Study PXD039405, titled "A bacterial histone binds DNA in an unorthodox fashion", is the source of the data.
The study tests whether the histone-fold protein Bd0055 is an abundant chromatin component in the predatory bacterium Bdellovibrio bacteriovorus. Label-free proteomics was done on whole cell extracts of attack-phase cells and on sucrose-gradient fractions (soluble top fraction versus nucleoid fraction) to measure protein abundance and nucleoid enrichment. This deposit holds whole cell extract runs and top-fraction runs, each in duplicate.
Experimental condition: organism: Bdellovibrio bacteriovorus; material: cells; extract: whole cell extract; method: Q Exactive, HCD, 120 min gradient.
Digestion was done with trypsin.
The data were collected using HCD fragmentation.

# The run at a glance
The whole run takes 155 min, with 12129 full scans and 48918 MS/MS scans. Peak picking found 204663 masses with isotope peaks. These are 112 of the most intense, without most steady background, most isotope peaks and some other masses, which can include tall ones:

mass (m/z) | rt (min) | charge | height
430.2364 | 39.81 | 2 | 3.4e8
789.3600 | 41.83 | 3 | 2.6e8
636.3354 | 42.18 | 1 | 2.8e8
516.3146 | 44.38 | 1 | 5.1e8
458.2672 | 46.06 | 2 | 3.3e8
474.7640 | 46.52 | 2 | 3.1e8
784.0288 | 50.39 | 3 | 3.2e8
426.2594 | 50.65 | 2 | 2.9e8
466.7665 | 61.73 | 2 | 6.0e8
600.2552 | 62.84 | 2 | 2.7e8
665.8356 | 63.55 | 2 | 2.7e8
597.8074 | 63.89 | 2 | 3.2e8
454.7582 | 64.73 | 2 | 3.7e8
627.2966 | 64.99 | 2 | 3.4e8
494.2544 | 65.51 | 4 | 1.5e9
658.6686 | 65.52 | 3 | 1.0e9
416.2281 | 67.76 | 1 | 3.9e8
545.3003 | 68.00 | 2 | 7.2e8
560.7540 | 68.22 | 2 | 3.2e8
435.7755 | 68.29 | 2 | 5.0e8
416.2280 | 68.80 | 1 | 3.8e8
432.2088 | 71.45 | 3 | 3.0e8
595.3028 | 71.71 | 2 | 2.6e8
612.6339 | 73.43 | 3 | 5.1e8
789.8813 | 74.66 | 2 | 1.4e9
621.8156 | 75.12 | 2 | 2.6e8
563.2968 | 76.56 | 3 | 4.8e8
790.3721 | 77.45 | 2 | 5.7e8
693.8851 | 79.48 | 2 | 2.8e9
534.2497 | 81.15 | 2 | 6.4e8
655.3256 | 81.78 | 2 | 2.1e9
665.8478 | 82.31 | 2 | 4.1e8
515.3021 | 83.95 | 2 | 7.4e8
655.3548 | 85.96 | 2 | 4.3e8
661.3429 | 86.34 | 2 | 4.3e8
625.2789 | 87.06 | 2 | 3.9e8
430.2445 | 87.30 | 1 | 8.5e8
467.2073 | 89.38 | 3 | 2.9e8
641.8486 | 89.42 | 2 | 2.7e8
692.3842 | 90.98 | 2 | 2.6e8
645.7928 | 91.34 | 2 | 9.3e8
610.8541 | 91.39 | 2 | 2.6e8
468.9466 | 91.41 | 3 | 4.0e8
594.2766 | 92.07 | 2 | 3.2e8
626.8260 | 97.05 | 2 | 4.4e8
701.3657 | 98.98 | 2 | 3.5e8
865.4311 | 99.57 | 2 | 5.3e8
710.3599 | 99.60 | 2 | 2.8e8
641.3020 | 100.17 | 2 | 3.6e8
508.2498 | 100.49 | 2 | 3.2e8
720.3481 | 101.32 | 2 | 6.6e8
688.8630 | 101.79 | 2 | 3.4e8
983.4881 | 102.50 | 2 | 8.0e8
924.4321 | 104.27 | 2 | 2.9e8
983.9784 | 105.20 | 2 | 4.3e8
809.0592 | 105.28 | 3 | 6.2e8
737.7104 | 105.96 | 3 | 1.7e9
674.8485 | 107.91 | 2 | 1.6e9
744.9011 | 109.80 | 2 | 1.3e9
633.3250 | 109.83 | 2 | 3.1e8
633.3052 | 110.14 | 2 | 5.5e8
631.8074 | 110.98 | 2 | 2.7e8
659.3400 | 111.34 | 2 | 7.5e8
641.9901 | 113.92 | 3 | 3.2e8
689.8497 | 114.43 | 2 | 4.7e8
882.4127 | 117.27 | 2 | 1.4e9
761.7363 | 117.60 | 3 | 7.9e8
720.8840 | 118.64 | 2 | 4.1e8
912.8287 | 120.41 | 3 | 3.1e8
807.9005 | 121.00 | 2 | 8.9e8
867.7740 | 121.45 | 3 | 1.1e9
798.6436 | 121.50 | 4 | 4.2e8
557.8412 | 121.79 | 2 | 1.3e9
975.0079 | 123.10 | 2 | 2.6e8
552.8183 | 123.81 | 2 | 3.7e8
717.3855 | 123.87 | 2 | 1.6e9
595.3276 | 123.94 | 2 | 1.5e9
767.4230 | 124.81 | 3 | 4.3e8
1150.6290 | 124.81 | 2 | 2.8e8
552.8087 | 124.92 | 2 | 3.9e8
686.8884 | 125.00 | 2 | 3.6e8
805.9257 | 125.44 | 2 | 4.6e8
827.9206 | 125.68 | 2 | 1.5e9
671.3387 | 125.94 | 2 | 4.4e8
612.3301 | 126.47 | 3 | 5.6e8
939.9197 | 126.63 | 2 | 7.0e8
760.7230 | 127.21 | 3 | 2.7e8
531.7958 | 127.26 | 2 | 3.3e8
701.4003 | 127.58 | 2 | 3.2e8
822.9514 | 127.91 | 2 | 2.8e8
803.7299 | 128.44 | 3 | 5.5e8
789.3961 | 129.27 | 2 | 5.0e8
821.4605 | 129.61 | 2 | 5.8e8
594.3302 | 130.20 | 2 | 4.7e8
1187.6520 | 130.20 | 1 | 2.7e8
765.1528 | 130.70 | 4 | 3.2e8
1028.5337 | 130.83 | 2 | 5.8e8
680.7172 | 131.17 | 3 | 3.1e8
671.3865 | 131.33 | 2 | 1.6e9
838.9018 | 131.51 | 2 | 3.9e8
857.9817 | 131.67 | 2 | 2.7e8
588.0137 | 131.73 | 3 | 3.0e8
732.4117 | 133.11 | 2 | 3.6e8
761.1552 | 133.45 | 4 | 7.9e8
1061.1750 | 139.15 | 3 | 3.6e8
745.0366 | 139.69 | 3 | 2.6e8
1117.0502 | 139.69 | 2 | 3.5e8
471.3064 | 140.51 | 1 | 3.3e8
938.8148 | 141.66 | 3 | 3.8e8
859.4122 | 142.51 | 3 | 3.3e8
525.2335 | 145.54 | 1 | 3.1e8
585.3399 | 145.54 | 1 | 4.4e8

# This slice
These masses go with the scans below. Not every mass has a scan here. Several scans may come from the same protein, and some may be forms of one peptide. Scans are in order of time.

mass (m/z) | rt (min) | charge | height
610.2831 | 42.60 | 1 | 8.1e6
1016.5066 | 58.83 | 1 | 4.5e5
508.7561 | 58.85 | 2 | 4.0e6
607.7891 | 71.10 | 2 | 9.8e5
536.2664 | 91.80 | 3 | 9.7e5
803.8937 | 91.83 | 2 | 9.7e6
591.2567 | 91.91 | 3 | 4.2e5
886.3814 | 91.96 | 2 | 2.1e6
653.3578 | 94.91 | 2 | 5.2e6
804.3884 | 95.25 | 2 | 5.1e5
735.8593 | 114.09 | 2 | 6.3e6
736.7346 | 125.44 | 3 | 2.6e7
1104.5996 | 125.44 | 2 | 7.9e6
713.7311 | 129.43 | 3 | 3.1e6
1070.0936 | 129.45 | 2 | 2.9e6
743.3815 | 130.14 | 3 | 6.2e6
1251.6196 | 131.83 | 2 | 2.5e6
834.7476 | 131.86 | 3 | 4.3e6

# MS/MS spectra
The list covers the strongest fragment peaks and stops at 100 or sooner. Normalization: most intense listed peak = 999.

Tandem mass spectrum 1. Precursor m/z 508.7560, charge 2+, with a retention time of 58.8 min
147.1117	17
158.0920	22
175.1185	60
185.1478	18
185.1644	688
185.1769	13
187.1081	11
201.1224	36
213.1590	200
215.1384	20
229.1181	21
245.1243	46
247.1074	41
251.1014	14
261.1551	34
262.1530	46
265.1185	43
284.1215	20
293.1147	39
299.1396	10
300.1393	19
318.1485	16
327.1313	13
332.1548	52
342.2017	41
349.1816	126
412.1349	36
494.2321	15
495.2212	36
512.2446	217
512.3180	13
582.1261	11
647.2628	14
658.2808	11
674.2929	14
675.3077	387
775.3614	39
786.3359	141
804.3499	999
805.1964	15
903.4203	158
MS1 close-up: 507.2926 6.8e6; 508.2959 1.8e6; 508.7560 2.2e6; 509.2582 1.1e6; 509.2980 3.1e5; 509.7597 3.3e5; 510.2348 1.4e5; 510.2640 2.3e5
Matches:
  LVEYYSSR: firm
From: Uncharacterized protein (Bd3604, Q6MHE5)
Annotated peaks: 175.1185: y1; 262.1530: y2; 349.1816: y3; 512.2446: y4; 675.3077: y5; 804.3499: y6; 903.4203: y7; 213.1590: b2; 342.2017: b3; 158.0920: y1-NH3; 245.1243: y2-NH3; 332.1548: y3-NH3; 494.2321: y4-H2O; 495.2212: y4-NH3; 658.2808: y5-NH3; 786.3359: y6-H2O; 185.1644: a2; 201.1224: internal VE-CO; 229.1181: internal VE; 251.1014: internal YS; 265.1185: internal EY-CO; 293.1147: internal EY; 299.1396: internal YY-CO; 327.1313: internal YY

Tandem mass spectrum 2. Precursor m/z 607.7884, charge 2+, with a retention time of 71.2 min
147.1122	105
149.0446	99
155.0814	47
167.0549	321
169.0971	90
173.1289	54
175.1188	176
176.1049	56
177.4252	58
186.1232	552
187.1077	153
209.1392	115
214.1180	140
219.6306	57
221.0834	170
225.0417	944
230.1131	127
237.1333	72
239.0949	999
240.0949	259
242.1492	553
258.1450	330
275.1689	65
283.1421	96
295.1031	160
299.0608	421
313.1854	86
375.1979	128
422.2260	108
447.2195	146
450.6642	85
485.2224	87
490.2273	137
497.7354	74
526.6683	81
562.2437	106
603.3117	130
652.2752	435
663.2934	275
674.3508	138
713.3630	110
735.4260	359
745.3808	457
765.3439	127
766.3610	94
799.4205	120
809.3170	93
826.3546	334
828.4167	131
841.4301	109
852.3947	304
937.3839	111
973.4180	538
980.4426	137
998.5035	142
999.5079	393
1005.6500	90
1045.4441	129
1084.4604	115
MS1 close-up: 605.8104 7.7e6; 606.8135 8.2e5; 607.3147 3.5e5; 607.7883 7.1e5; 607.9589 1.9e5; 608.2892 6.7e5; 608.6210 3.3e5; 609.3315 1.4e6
Matches:
  IQFYTN(deam)GDQK: firm
From: Uncharacterized protein (Bd3604, Q6MHE5)
Annotated peaks: 147.1122: y1; 275.1689: y2; 447.2195: y4; 562.2437: y5; 663.2934: y6; 826.3546: y7; 973.4180: y8; 242.1492: b2; 258.1450: y2-NH3; 809.3170: y7-NH3; 1084.4604: y9-NH3

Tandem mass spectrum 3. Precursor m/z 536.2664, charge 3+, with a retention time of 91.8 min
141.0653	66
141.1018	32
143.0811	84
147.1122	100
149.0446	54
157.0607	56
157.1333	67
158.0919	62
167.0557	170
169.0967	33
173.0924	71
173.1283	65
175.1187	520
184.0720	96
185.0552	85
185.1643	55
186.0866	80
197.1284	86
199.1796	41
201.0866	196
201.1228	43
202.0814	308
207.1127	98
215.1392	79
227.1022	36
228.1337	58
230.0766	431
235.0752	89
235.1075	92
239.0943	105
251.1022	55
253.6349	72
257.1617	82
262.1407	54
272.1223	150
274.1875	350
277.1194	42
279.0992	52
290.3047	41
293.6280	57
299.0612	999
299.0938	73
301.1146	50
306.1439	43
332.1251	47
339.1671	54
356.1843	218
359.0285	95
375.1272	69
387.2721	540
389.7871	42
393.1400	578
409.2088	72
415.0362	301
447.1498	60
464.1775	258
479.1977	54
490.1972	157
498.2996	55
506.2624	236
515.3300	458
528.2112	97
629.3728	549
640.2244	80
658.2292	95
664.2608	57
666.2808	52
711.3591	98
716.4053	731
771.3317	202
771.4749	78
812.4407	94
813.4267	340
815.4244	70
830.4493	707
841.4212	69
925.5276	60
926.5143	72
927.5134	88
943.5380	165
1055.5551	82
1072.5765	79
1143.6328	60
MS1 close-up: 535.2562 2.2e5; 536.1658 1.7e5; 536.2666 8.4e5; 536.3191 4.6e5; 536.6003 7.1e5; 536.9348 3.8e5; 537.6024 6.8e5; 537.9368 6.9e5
Matches:
  NDYAAELNSNQLVR: firm
From: Uncharacterized protein (Bd3604, Q6MHE5)
Annotated peaks: 175.1187: y1; 274.1875: y2; 387.2721: y3; 515.3300: y4; 629.3728: y5; 716.4053: y6; 830.4493: y7; 943.5380: y8; 1072.5765: y9; 230.0766: b2; 393.1400: b3; 464.1775: b4; 664.2608: b6; 158.0919: y1-NH3; 257.1617: y2-NH3; 498.2996: y4-NH3; 812.4407: y7-H2O; 813.4267: y7-NH3; 925.5276: y8-H2O; 926.5143: y8-NH3; 1055.5551: y9-NH3; 375.1272: b3-H2O; 447.1498: b4-NH3; 202.0814: a2; 143.0811: internal AA; 173.0924: internal AE-CO; 201.0866: internal AE; 207.1127: internal YA-CO; 228.1337: internal LN; 235.1075: internal YA; 251.1022: internal DY-CO; 272.1223: internal AAE; 279.0992: internal DY; 306.1439: internal YAA

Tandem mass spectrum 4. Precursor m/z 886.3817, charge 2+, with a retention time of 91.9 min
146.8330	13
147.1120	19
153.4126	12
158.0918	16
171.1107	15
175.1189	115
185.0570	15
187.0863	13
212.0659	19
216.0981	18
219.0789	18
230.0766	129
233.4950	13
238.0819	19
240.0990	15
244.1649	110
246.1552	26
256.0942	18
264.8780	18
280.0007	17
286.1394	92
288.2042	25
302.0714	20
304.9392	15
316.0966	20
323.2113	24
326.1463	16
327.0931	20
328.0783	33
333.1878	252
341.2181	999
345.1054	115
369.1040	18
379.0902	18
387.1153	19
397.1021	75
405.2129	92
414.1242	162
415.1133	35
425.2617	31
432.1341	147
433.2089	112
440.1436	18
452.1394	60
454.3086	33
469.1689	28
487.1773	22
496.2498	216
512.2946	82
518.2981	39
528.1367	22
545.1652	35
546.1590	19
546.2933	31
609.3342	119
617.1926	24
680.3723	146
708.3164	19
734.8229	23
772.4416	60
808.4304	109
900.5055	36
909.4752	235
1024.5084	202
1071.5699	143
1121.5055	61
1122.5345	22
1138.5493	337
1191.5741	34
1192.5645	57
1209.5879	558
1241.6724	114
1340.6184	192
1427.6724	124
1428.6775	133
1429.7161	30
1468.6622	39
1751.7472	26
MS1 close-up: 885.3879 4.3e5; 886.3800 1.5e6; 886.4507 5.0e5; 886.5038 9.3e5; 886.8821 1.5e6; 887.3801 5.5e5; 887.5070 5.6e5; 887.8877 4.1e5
Matches:
  DNDSMANDTQALYSAR: firm
From: Uncharacterized protein (Bd3604, Q6MHE5)
Annotated peaks: 175.1189: y1; 246.1552: y2; 333.1878: y3; 496.2498: y4; 609.3342: y5; 680.3723: y6; 808.4304: y7; 909.4752: y8; 1024.5084: y9; 1138.5493: y10; 1209.5879: y11; 1340.6184: y12; 1427.6724: y13; 230.0766: b2; 345.1054: b3; 432.1341: b4; 158.0918: y1-NH3; 1121.5055: y10-NH3; 1191.5741: y11-H2O; 1192.5645: y11-NH3; 212.0659: b2-H2O; 327.0931: b3-H2O; 328.0783: b3-NH3; 414.1242: b4-H2O; 415.1133: b4-NH3; 545.1652: b5-H2O; 546.1590: b5-NH3; 617.1926: b6-NH3; 219.0789: internal SM; 1428.6775: y13 13C

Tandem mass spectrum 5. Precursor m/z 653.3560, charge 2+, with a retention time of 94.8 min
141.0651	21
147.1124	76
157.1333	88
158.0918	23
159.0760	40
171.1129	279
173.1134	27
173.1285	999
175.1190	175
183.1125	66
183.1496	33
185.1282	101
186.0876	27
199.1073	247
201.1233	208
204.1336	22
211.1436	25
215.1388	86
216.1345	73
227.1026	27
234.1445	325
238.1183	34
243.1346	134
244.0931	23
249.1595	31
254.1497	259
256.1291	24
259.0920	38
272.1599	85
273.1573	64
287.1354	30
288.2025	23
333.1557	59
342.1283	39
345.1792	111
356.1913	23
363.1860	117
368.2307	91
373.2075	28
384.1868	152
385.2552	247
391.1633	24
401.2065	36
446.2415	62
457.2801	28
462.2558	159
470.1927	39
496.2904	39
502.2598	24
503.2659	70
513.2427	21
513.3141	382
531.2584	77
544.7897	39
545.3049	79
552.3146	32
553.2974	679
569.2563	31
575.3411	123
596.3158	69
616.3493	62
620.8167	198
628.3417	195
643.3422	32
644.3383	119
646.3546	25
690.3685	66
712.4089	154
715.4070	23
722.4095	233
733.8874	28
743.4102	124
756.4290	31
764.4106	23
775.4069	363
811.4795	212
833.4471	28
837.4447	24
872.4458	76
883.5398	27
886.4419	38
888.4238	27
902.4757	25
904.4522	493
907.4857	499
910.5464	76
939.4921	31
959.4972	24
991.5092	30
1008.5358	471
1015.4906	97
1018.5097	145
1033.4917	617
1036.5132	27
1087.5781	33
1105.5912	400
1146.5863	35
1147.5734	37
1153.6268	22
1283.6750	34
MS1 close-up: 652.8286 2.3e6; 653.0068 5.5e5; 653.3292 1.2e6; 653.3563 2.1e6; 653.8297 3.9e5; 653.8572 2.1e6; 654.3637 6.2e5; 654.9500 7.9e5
Matches:
  SIPTGQFLVESK: firm
From: Uncharacterized protein (Bd3604, Q6MHE5)
Annotated peaks: 147.1124: y1; 234.1445: y2; 363.1860: y3; 462.2558: y4; 575.3411: y5; 722.4095: y6; 907.4857: y8; 1008.5358: y9; 1105.5912: y10; 553.2974: y10^2+; 201.1233: b2; 216.1345: y2-H2O; 345.1792: y3-H2O; 833.4471: y7-NH3; 991.5092: y9-NH3; 1087.5781: y10-H2O; 544.7897: y10-NH3^2+; 183.1125: b2-H2O; 173.1285: a2; 158.0918: internal GQ-CO; 171.1129: internal PT-CO; 183.1496: internal IP-CO; 186.0876: internal GQ; 199.1073: internal PT; 211.1436: internal IP; 238.1183: internal PTG-H2O; 256.1291: internal PTG; 287.1354: internal TGQ; 333.1557: internal GQF; 384.1868: internal PTGQ; 446.2415: internal GQFL; 531.2584: internal PTGQF; 644.3383: internal PTGQFL
Apparently also in the isolation window: ASIEEFDQPLR, charge 2, m/z 652.83; its peaks: 159.0760: b2; 175.1190: y1; 272.1599: b3; 288.2025: y2; 385.2552: y3; 513.3141: y4; 628.3417: y5; 775.4069: y6; 904.4522: y7; 1033.4917: y8; 1146.5863: y9

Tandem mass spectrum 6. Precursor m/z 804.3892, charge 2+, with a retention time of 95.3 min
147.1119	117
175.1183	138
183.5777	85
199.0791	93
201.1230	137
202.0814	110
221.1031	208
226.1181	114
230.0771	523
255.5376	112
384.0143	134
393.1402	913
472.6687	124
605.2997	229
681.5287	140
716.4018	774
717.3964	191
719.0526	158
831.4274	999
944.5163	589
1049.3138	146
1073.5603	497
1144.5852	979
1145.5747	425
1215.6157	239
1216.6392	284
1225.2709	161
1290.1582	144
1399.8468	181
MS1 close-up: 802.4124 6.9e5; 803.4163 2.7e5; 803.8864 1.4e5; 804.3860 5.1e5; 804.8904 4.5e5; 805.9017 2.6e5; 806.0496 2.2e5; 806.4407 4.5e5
Against scan 3, this peptide measures about 0.99 Da heavier. The peaks in common include that scan's b2, b3, y1 and y6. Moved by the same mass: scan 3's y7 to 831.4274, y8 to 944.5163, y9 to 1073.5603.
Matches:
  NDYAAELN(deam)SNQLVR: good
  NDYAAELNSN(deam)QLVR: speculative
Localization is not certain.
From: Uncharacterized protein (Bd3604, Q6MHE5)
Annotated peaks for the leading candidate: 175.1183: y1; 716.4018: y6; 831.4274: y7; 944.5163: y8; 1073.5603: y9; 1144.5852: y10; 1215.6157: y11; 230.0771: b2; 393.1402: b3; 202.0814: a2

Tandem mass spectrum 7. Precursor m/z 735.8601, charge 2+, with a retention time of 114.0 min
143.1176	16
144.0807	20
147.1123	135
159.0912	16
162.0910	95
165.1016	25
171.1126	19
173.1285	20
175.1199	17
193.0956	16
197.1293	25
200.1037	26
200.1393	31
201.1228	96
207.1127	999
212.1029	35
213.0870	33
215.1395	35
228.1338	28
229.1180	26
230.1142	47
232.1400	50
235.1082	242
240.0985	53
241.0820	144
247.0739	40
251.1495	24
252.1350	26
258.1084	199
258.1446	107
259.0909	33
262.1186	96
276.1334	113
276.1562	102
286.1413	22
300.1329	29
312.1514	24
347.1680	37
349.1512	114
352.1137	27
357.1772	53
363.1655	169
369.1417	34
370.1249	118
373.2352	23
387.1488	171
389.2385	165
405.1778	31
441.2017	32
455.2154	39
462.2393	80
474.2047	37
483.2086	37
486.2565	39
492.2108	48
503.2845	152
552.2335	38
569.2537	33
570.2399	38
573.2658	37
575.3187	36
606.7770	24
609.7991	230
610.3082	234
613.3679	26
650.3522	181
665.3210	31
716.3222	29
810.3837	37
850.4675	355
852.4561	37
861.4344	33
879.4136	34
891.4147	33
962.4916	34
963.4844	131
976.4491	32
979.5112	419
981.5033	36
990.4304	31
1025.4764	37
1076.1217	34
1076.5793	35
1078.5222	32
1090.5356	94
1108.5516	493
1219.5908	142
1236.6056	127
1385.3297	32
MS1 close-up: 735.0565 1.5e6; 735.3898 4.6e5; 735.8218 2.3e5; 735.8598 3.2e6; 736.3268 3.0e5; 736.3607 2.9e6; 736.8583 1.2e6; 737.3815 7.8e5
Matches:
  SFQEEISFNLEK: firm
From: Uncharacterized protein (Bd3604, Q6MHE5)
Annotated peaks: 147.1123: y1; 276.1562: y2; 389.2385: y3; 503.2845: y4; 650.3522: y5; 850.4675: y7; 979.5112: y8; 1108.5516: y9; 1236.6056: y10; 235.1082: b2; 363.1655: b3; 492.2108: b4; 258.1446: y2-H2O; 486.2565: y4-NH3; 962.4916: y8-NH3; 1090.5356: y9-H2O; 1219.5908: y10-NH3; 609.7991: y10-H2O^2+; 474.2047: b4-H2O; 716.3222: b6-H2O; 207.1127: a2; 173.1285: internal IS-CO; 200.1393: internal NL-CO; 201.1228: internal IS; 228.1338: internal NL; 230.1142: internal QE-CO; 240.0985: internal QE-H2O; 241.0820: internal EE-H2O; 258.1084: internal QE; 259.0909: internal EE; 262.1186: internal FN; 276.1334: internal FQ; 349.1512: internal SFN; 357.1772: internal NLE; 369.1417: internal QEE-H2O; 387.1488: internal QEE; 405.1778: internal FQE

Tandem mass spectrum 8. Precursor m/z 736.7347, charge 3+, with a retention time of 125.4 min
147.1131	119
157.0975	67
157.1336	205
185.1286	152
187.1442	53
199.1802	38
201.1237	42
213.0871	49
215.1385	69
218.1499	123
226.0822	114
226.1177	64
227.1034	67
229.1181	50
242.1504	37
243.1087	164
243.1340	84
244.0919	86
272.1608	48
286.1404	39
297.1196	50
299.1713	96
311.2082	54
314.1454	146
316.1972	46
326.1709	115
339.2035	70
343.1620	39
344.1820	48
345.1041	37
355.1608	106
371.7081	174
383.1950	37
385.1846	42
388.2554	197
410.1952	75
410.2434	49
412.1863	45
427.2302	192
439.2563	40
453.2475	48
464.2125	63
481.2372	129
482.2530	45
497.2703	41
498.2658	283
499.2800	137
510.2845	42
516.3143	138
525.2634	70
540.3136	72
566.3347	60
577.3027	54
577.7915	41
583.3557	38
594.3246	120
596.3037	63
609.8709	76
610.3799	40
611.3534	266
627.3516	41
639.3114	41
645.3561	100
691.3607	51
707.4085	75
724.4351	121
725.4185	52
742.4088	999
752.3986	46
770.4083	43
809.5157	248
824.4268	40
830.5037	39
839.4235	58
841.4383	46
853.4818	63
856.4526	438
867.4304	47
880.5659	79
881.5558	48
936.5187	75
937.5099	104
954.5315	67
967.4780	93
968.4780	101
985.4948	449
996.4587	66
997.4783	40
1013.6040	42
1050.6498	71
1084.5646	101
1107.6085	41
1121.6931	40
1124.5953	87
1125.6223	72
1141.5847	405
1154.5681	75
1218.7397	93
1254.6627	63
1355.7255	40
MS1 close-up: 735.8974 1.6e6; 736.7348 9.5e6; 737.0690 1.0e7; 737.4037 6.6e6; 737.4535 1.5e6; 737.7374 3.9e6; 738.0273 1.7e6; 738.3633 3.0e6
Matches:
  ALNQAIIETLGVENPEQGLAK: firm
From: Uncharacterized protein (Bd3604, Q6MHE5)
Annotated peaks: 147.1131: y1; 218.1499: y2; 388.2554: y4; 516.3143: y5; 645.3561: y6; 742.4088: y7; 371.7081: y7^2+; 856.4526: y8; 985.4948: y9; 1084.5646: y10; 1141.5847: y11; 1254.6627: y12; 1355.7255: y13; 185.1286: b2; 299.1713: b3; 427.2302: b4; 498.2658: b5; 611.3534: b6; 724.4351: b7; 853.4818: b8; 954.5315: b9; 201.1237: y2-NH3; 627.3516: y6-H2O; 839.4235: y8-NH3; 967.4780: y9-H2O; 481.2372: b5-NH3; 594.3246: b6-NH3; 707.4085: b7-NH3; 936.5187: b9-H2O; 1107.6085: b11-NH3; 157.1336: a2; 583.3557: a6; 157.0975: internal GV; 187.1442: internal TL-CO; 215.1385: internal TL; 226.0822: internal EN-H2O; 227.1034: internal PE; 229.1181: internal VE; 242.1504: internal GLA; 243.1087: internal NQ; 243.1340: internal IE; 244.0919: internal EN; 272.1608: internal TLG; 286.1404: internal GVE; 314.1454: internal NQA; 326.1709: internal IET-H2O; 343.1620: internal VEN; 344.1820: internal IET; 355.1608: internal PEQ; 525.2634: internal PEQGL; 596.3037: internal PEQGLA; 968.4780: y9-H2O 13C

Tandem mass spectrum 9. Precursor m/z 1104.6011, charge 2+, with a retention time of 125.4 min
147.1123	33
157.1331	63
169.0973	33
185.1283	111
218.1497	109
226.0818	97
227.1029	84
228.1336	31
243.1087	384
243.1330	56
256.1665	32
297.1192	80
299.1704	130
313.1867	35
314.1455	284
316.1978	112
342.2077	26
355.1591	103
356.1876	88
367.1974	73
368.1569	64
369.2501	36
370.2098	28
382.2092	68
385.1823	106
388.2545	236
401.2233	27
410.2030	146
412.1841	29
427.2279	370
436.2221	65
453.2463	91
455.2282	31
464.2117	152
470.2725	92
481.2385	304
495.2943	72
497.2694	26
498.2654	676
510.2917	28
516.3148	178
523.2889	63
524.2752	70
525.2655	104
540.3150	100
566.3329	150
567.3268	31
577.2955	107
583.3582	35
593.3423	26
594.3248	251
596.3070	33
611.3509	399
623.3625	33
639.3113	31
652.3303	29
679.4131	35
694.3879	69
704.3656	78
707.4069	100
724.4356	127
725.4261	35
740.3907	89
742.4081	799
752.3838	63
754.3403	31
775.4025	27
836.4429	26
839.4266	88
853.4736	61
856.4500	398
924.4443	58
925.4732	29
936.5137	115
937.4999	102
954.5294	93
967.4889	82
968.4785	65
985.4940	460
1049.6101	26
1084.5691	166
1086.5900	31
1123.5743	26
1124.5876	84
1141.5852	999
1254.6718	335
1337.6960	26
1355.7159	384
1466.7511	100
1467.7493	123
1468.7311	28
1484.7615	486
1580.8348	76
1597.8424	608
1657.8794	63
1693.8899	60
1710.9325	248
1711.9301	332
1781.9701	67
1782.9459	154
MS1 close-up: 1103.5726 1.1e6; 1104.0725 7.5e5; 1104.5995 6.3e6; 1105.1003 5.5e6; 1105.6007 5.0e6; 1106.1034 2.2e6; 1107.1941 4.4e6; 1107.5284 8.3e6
The same neutral mass as scan 8, in a different charge state and at about the same time. Recurring here: that scan's y5, y7, y8, y9, y10, y11, y12 and y13.
Matches:
  ALNQAIIETLGVENPEQGLAK: firm
From: Uncharacterized protein (Bd3604, Q6MHE5)
Annotated peaks: 147.1123: y1; 218.1497: y2; 388.2545: y4; 516.3148: y5; 742.4081: y7; 856.4500: y8; 985.4940: y9; 1084.5691: y10; 1141.5852: y11; 1254.6718: y12; 1355.7159: y13; 1484.7615: y14; 1597.8424: y15; 1710.9325: y16; 1781.9701: y17; 185.1283: b2; 299.1704: b3; 427.2279: b4; 498.2654: b5; 611.3509: b6; 724.4356: b7; 853.4736: b8; 954.5294: b9; 839.4266: y8-NH3; 967.4889: y9-H2O; 968.4785: y9-NH3; 1123.5743: y11-H2O; 1337.6960: y13-H2O; 1466.7511: y14-H2O; 1467.7493: y14-NH3; 1580.8348: y15-NH3; 1693.8899: y16-NH3; 410.2030: b4-NH3; 481.2385: b5-NH3; 593.3423: b6-H2O; 594.3248: b6-NH3; 707.4069: b7-NH3; 836.4429: b8-NH3; 936.5137: b9-H2O; 937.4999: b9-NH3; 1049.6101: b10-H2O; 157.1331: a2; 470.2725: a5; 583.3582: a6; 227.1029: internal PE; 228.1336: internal LN; 243.1087: internal NQ; 243.1330: internal IE; 313.1867: internal QAI; 314.1455: internal NQA; 355.1591: internal PEQ; 370.2098: internal QGLA; 412.1841: internal PEQG; 525.2655: internal PEQGL; 596.3070: internal PEQGLA; 1711.9301: y16 13C

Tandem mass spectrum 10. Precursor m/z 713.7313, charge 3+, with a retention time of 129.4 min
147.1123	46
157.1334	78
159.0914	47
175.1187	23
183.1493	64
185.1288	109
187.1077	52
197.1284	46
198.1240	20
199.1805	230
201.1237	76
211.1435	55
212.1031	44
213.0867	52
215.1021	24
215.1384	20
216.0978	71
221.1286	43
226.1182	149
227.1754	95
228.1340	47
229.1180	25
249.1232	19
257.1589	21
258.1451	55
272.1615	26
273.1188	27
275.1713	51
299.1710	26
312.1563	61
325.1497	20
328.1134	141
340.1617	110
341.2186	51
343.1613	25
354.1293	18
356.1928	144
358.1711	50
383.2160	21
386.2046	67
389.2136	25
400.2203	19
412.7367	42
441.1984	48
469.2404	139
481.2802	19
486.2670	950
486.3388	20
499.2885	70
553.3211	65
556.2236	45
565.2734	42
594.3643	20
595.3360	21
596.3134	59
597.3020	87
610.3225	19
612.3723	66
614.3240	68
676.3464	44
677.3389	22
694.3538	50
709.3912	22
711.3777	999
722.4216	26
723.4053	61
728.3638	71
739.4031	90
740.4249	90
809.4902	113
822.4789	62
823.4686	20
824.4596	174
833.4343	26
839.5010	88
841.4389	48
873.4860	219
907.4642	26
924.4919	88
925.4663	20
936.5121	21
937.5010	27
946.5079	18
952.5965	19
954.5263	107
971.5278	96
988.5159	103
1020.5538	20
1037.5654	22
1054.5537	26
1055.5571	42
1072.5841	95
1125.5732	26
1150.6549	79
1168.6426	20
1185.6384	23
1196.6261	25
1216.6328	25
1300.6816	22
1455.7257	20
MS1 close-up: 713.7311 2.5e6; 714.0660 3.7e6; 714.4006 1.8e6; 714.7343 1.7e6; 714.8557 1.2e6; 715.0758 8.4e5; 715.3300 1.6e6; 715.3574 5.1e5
Matches:
  IINTGLQVDLTFLPQPNQK: firm
From: Uncharacterized protein (Bd3604, Q6MHE5)
Annotated peaks: 147.1123: y1; 275.1713: y2; 389.2136: y3; 486.2670: y4; 614.3240: y5; 711.3777: y6; 356.1928: y6^2+; 824.4596: y7; 412.7367: y7^2+; 971.5278: y8; 1072.5841: y9; 1300.6816: y11; 227.1754: b2; 341.2186: b3; 499.2885: b5; 612.3723: b6; 740.4249: b7; 839.5010: b8; 954.5263: b9; 1168.6426: b11; 257.1589: y2-H2O; 258.1451: y2-NH3; 469.2404: y4-NH3; 597.3020: y5-NH3; 694.3538: y6-NH3; 1054.5537: y9-H2O; 1055.5571: y9-NH3; 481.2802: b5-H2O; 594.3643: b6-H2O; 595.3360: b6-NH3; 722.4216: b7-H2O; 723.4053: b7-NH3; 822.4789: b8-NH3; 936.5121: b9-H2O; 937.5010: b9-NH3; 1150.6549: b11-H2O; 199.1805: a2; 183.1493: internal LP-CO; 187.1077: internal VD-CO; 197.1284: internal LT-H2O; 198.1240: internal PQ-CO; 201.1237: internal DL-CO; 211.1435: internal LP; 212.1031: internal PN; 215.1021: internal VD; 215.1384: internal LT; 216.0978: internal NT; 221.1286: internal TF-CO; 226.1182: internal PQ; 228.1340: internal IN; 229.1180: internal DL; 249.1232: internal TF; 272.1615: internal TGL; 273.1188: internal NTG; 299.1710: internal GLQ; 340.1617: internal QPN; 343.1613: internal QVD; 386.2046: internal INTG; 400.2203: internal TGLQ; 565.2734: internal PQPNQ

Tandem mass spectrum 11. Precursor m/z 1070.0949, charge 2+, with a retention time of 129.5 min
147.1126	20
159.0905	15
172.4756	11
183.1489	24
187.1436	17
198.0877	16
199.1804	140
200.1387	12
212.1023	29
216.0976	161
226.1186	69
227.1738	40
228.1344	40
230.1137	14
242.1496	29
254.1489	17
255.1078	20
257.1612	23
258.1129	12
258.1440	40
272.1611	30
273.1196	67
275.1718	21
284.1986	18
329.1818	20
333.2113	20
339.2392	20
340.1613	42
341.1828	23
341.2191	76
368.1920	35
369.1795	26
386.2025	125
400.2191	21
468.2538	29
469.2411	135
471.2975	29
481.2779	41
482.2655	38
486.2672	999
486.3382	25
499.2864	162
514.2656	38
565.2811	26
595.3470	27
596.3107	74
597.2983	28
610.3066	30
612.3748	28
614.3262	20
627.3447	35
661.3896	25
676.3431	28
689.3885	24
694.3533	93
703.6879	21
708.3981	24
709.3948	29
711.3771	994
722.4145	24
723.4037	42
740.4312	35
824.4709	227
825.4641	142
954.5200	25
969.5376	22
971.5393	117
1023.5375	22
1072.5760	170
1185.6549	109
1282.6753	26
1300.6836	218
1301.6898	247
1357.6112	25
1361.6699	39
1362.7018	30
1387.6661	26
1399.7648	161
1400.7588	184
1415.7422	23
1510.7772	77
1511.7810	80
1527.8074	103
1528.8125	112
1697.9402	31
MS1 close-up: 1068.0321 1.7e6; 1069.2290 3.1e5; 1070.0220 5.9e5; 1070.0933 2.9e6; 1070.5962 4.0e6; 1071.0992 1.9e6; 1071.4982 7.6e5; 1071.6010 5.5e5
Same neutral mass as scan 10, at another charge and at about the same time. Recurring here: scan 10's y2, y4, y5, y6, y7, y8, y9 and y11.
Matches:
  IINTGLQVDLTFLPQPNQK: firm
From: Uncharacterized protein (Bd3604, Q6MHE5)
Annotated peaks: 147.1126: y1; 275.1718: y2; 486.2672: y4; 614.3262: y5; 711.3771: y6; 824.4709: y7; 971.5393: y8; 1072.5760: y9; 1185.6549: y10; 1300.6836: y11; 1399.7648: y12; 1527.8074: y13; 1697.9402: y15; 227.1738: b2; 341.2191: b3; 499.2864: b5; 612.3748: b6; 740.4312: b7; 954.5200: b9; 257.1612: y2-H2O; 258.1440: y2-NH3; 468.2538: y4-H2O; 469.2411: y4-NH3; 597.2983: y5-NH3; 694.3533: y6-NH3; 1282.6753: y11-H2O; 1510.7772: y13-NH3; 481.2779: b5-H2O; 482.2655: b5-NH3; 595.3470: b6-NH3; 722.4145: b7-H2O; 723.4037: b7-NH3; 199.1804: a2; 198.0877: internal NT-H2O; 200.1387: internal IN-CO; 212.1023: internal PN; 216.0976: internal NT; 226.1186: internal PQ; 228.1344: internal IN; 242.1496: internal LQ; 254.1489: internal TGL-H2O; 255.1078: internal NTG-H2O; 272.1611: internal TGL; 273.1196: internal NTG; 329.1818: internal INT; 340.1613: internal QPN; 386.2025: internal INTG; 400.2191: internal TGLQ; 1301.6898: y11 13C; 1400.7588: y12 13C; 1511.7810: y13-NH3 13C; 1528.8125: y13 13C

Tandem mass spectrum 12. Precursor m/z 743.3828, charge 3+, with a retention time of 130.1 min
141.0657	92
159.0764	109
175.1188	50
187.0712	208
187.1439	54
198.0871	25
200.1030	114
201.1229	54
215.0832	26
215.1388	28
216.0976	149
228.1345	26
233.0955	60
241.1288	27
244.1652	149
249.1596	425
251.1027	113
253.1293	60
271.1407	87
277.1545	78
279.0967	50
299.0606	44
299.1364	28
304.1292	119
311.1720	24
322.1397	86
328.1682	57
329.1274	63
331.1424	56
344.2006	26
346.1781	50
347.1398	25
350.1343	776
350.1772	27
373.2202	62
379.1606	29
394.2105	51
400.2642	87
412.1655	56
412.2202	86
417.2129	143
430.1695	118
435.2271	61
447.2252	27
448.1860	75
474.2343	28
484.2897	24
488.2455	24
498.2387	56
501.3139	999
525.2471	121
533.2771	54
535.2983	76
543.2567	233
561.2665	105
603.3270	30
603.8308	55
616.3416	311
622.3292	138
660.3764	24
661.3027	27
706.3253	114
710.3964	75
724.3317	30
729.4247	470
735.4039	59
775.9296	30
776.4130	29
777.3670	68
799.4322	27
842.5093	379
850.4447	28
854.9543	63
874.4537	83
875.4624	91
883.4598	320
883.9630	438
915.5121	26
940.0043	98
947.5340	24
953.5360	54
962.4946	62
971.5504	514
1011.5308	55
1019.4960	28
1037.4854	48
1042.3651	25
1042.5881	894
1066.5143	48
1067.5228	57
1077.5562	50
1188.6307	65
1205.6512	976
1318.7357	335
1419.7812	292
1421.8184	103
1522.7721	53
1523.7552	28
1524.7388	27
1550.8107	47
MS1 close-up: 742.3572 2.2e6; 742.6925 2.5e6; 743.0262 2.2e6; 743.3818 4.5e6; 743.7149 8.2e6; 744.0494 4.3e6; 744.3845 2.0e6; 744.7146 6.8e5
Matches:
  ADYIGGTMTLYAEILDTRPK: firm
From: Uncharacterized protein (Bd3604, Q6MHE5)
Annotated peaks: 244.1652: y2; 400.2642: y3; 501.3139: y4; 616.3416: y5; 729.4247: y6; 842.5093: y7; 971.5504: y8; 1042.5881: y9; 1205.6512: y10; 603.3270: y10^2+; 1318.7357: y11; 1419.7812: y12; 710.3964: y12^2+; 1550.8107: y13; 854.9543: y15^2+; 883.4598: y16^2+; 940.0043: y17^2+; 187.0712: b2; 350.1343: b3; 484.2897: y4-NH3; 953.5360: y8-H2O; 1188.6307: y10-NH3; 874.4537: y16-H2O^2+; 159.0764: a2; 322.1397: a3; 187.1439: internal TL-CO; 198.0871: internal GGT-H2O; 215.0832: internal TM-H2O; 215.1388: internal TL; 216.0976: internal GGT; 228.1345: internal IGG; 233.0955: internal TM; 249.1596: internal YI-CO; 251.1027: internal DY-CO; 277.1545: internal YI; 279.0967: internal DY; 328.1682: internal MTL-H2O; 346.1781: internal MTL; 347.1398: internal GGTM; 447.2252: internal TMTL; 883.9630: y16^2+ 13C

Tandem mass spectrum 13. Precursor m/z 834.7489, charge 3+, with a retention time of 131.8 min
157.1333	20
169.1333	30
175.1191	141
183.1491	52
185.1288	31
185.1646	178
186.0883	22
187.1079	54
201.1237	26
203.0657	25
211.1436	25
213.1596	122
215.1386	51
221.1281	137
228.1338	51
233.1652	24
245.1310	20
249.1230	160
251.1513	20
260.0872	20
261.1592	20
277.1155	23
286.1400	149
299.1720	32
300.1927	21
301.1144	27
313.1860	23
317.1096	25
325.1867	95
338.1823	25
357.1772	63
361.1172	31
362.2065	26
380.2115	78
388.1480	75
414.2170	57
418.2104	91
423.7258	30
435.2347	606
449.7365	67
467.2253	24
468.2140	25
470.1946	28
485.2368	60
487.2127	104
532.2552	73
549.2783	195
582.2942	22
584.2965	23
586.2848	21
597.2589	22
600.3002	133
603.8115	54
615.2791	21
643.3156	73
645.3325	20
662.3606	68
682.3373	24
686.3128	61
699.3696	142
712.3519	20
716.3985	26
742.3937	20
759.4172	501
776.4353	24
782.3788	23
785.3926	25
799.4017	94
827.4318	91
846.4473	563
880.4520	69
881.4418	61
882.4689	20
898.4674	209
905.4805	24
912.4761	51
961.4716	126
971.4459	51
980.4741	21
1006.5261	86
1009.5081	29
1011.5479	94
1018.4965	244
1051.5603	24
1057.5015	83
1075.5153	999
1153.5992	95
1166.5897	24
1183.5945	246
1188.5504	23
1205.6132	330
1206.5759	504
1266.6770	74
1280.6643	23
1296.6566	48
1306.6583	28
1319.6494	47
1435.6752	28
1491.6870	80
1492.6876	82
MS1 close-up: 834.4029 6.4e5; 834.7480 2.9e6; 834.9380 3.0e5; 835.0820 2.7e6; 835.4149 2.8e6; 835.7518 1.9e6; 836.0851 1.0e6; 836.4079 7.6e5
Matches:
  IVSDGQVQALGDLMGGDSPLNPYR: firm
From: Uncharacterized protein (Bd3604, Q6MHE5)
Annotated peaks: 175.1191: y1; 338.1823: y2; 435.2347: y3; 549.2783: y4; 662.3606: y5; 759.4172: y6; 380.2115: y6^2+; 846.4473: y7; 423.7258: y7^2+; 961.4716: y8; 1018.4965: y9; 1075.5153: y10; 1206.5759: y11; 1319.6494: y12; 1491.6870: y14; 213.1596: b2; 300.1927: b3; 600.3002: b6; 699.3696: b7; 827.4318: b8; 898.4674: b9; 1011.5479: b10; 1183.5945: b12; 418.2104: y3-NH3; 532.2552: y4-NH3; 645.3325: y5-NH3; 742.3937: y6-NH3; 1057.5015: y10-H2O; 1188.5504: y11-H2O; 582.2942: b6-H2O; 682.3373: b7-NH3; 880.4520: b9-H2O; 881.4418: b9-NH3; 185.1646: a2; 157.1333: internal AL-CO; 183.1491: internal PL-CO; 185.1288: internal AL; 186.0883: internal GQ; 187.1079: internal VS; 203.0657: internal SD; 211.1436: internal PL; 228.1338: internal QV; 245.1310: internal LM; 260.0872: internal SDG; 286.1400: internal LGD; 299.1720: internal VQA; 301.1144: internal DGQ; 313.1860: internal QAL; 317.1096: internal GGDS; 325.1867: internal PLN; 357.1772: internal ALGD; 361.1172: internal MGGD; 388.1480: internal SDGQ; 1492.6876: y14 13C

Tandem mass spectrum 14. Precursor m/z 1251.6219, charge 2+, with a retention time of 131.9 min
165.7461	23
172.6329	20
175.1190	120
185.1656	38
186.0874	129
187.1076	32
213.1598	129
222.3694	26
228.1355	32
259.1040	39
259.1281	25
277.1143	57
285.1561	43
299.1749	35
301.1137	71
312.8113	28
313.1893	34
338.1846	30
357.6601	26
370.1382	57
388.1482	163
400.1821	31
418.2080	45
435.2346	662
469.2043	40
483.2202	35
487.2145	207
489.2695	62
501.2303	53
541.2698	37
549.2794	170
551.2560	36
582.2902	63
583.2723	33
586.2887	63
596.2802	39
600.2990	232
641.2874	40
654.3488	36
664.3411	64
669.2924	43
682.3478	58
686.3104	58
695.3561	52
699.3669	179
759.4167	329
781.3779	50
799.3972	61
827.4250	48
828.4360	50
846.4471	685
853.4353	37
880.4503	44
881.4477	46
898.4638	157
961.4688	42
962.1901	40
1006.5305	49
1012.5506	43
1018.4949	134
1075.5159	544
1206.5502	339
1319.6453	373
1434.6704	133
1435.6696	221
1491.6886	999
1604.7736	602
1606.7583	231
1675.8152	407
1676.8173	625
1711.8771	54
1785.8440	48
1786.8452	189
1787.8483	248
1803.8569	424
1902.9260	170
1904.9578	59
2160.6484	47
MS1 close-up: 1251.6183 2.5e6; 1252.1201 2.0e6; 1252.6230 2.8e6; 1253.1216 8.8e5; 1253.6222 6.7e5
Same neutral mass as scan 13, in a different charge state and at about the same time. Shared peaks include scan 13's y6, y7, y8, y9, y10, y11, y12 and y14.
Matches:
  IVSDGQVQALGDLMGGDSPLNPYR: firm
From: Uncharacterized protein (Bd3604, Q6MHE5)
Annotated peaks: 175.1190: y1; 338.1846: y2; 435.2346: y3; 549.2794: y4; 759.4167: y6; 846.4471: y7; 961.4688: y8; 1018.4949: y9; 1075.5159: y10; 1206.5502: y11; 1319.6453: y12; 1434.6704: y13; 1491.6886: y14; 1604.7736: y15; 1675.8152: y16; 1803.8569: y17; 1902.9260: y18; 213.1598: b2; 600.2990: b6; 699.3669: b7; 827.4250: b8; 898.4638: b9; 418.2080: y3-NH3; 828.4360: y7-H2O; 1785.8440: y17-H2O; 1786.8452: y17-NH3; 582.2902: b6-H2O; 583.2723: b6-NH3; 880.4503: b9-H2O; 185.1656: a2; 186.0874: internal GQ; 187.1076: internal VS; 228.1355: internal QV; 285.1561: internal GQV; 301.1137: internal DGQ; 313.1893: internal QAL; 388.1482: internal SDGQ; 400.1821: internal DGQV; 881.4477: b9-H2O 13C; 1435.6696: y13 13C; 1676.8173: y16 13C; 1787.8483: y17-NH3 13C

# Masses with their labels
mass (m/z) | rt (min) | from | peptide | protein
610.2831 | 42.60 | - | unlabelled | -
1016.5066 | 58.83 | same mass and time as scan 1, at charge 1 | LVEYYSSR | Uncharacterized protein (Q6MHE5)
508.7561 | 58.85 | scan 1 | LVEYYSSR | Uncharacterized protein (Q6MHE5)
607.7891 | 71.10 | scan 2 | IQFYTN(deam)GDQK | Uncharacterized protein (Q6MHE5)
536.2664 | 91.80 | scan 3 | NDYAAELNSNQLVR | Uncharacterized protein (Q6MHE5)
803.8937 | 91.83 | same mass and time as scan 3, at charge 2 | NDYAAELNSNQLVR | Uncharacterized protein (Q6MHE5)
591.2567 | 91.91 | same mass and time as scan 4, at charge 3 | DNDSMANDTQALYSAR | Uncharacterized protein (Q6MHE5)
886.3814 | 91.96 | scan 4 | DNDSMANDTQALYSAR | Uncharacterized protein (Q6MHE5)
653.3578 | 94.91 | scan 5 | SIPTGQFLVESK | Uncharacterized protein (Q6MHE5)
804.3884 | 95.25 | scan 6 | NDYAAELN(deam)SNQLVR (site uncertain) | Uncharacterized protein (Q6MHE5)
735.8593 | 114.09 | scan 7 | SFQEEISFNLEK | Uncharacterized protein (Q6MHE5)
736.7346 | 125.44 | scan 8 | ALNQAIIETLGVENPEQGLAK | Uncharacterized protein (Q6MHE5)
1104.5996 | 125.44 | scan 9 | ALNQAIIETLGVENPEQGLAK | Uncharacterized protein (Q6MHE5)
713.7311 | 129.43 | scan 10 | IINTGLQVDLTFLPQPNQK | Uncharacterized protein (Q6MHE5)
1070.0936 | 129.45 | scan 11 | IINTGLQVDLTFLPQPNQK | Uncharacterized protein (Q6MHE5)
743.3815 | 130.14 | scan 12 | ADYIGGTMTLYAEILDTRPK | Uncharacterized protein (Q6MHE5)
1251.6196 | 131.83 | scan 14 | IVSDGQVQALGDLMGGDSPLNPYR | Uncharacterized protein (Q6MHE5)
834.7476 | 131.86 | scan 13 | IVSDGQVQALGDLMGGDSPLNPYR | Uncharacterized protein (Q6MHE5)

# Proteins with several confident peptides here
- Scans 1, 2, 3, 4, 5, 6, 7, 8, 9, 10, 11, 12, 13 and 14: 10 peptides of Uncharacterized protein (Bd3604, Q6MHE5). These scans cover residues 34-57, 62-71, 80-100, 123-155, 192-211, 310-321, 323-334 and 353-376 of its 402 residues.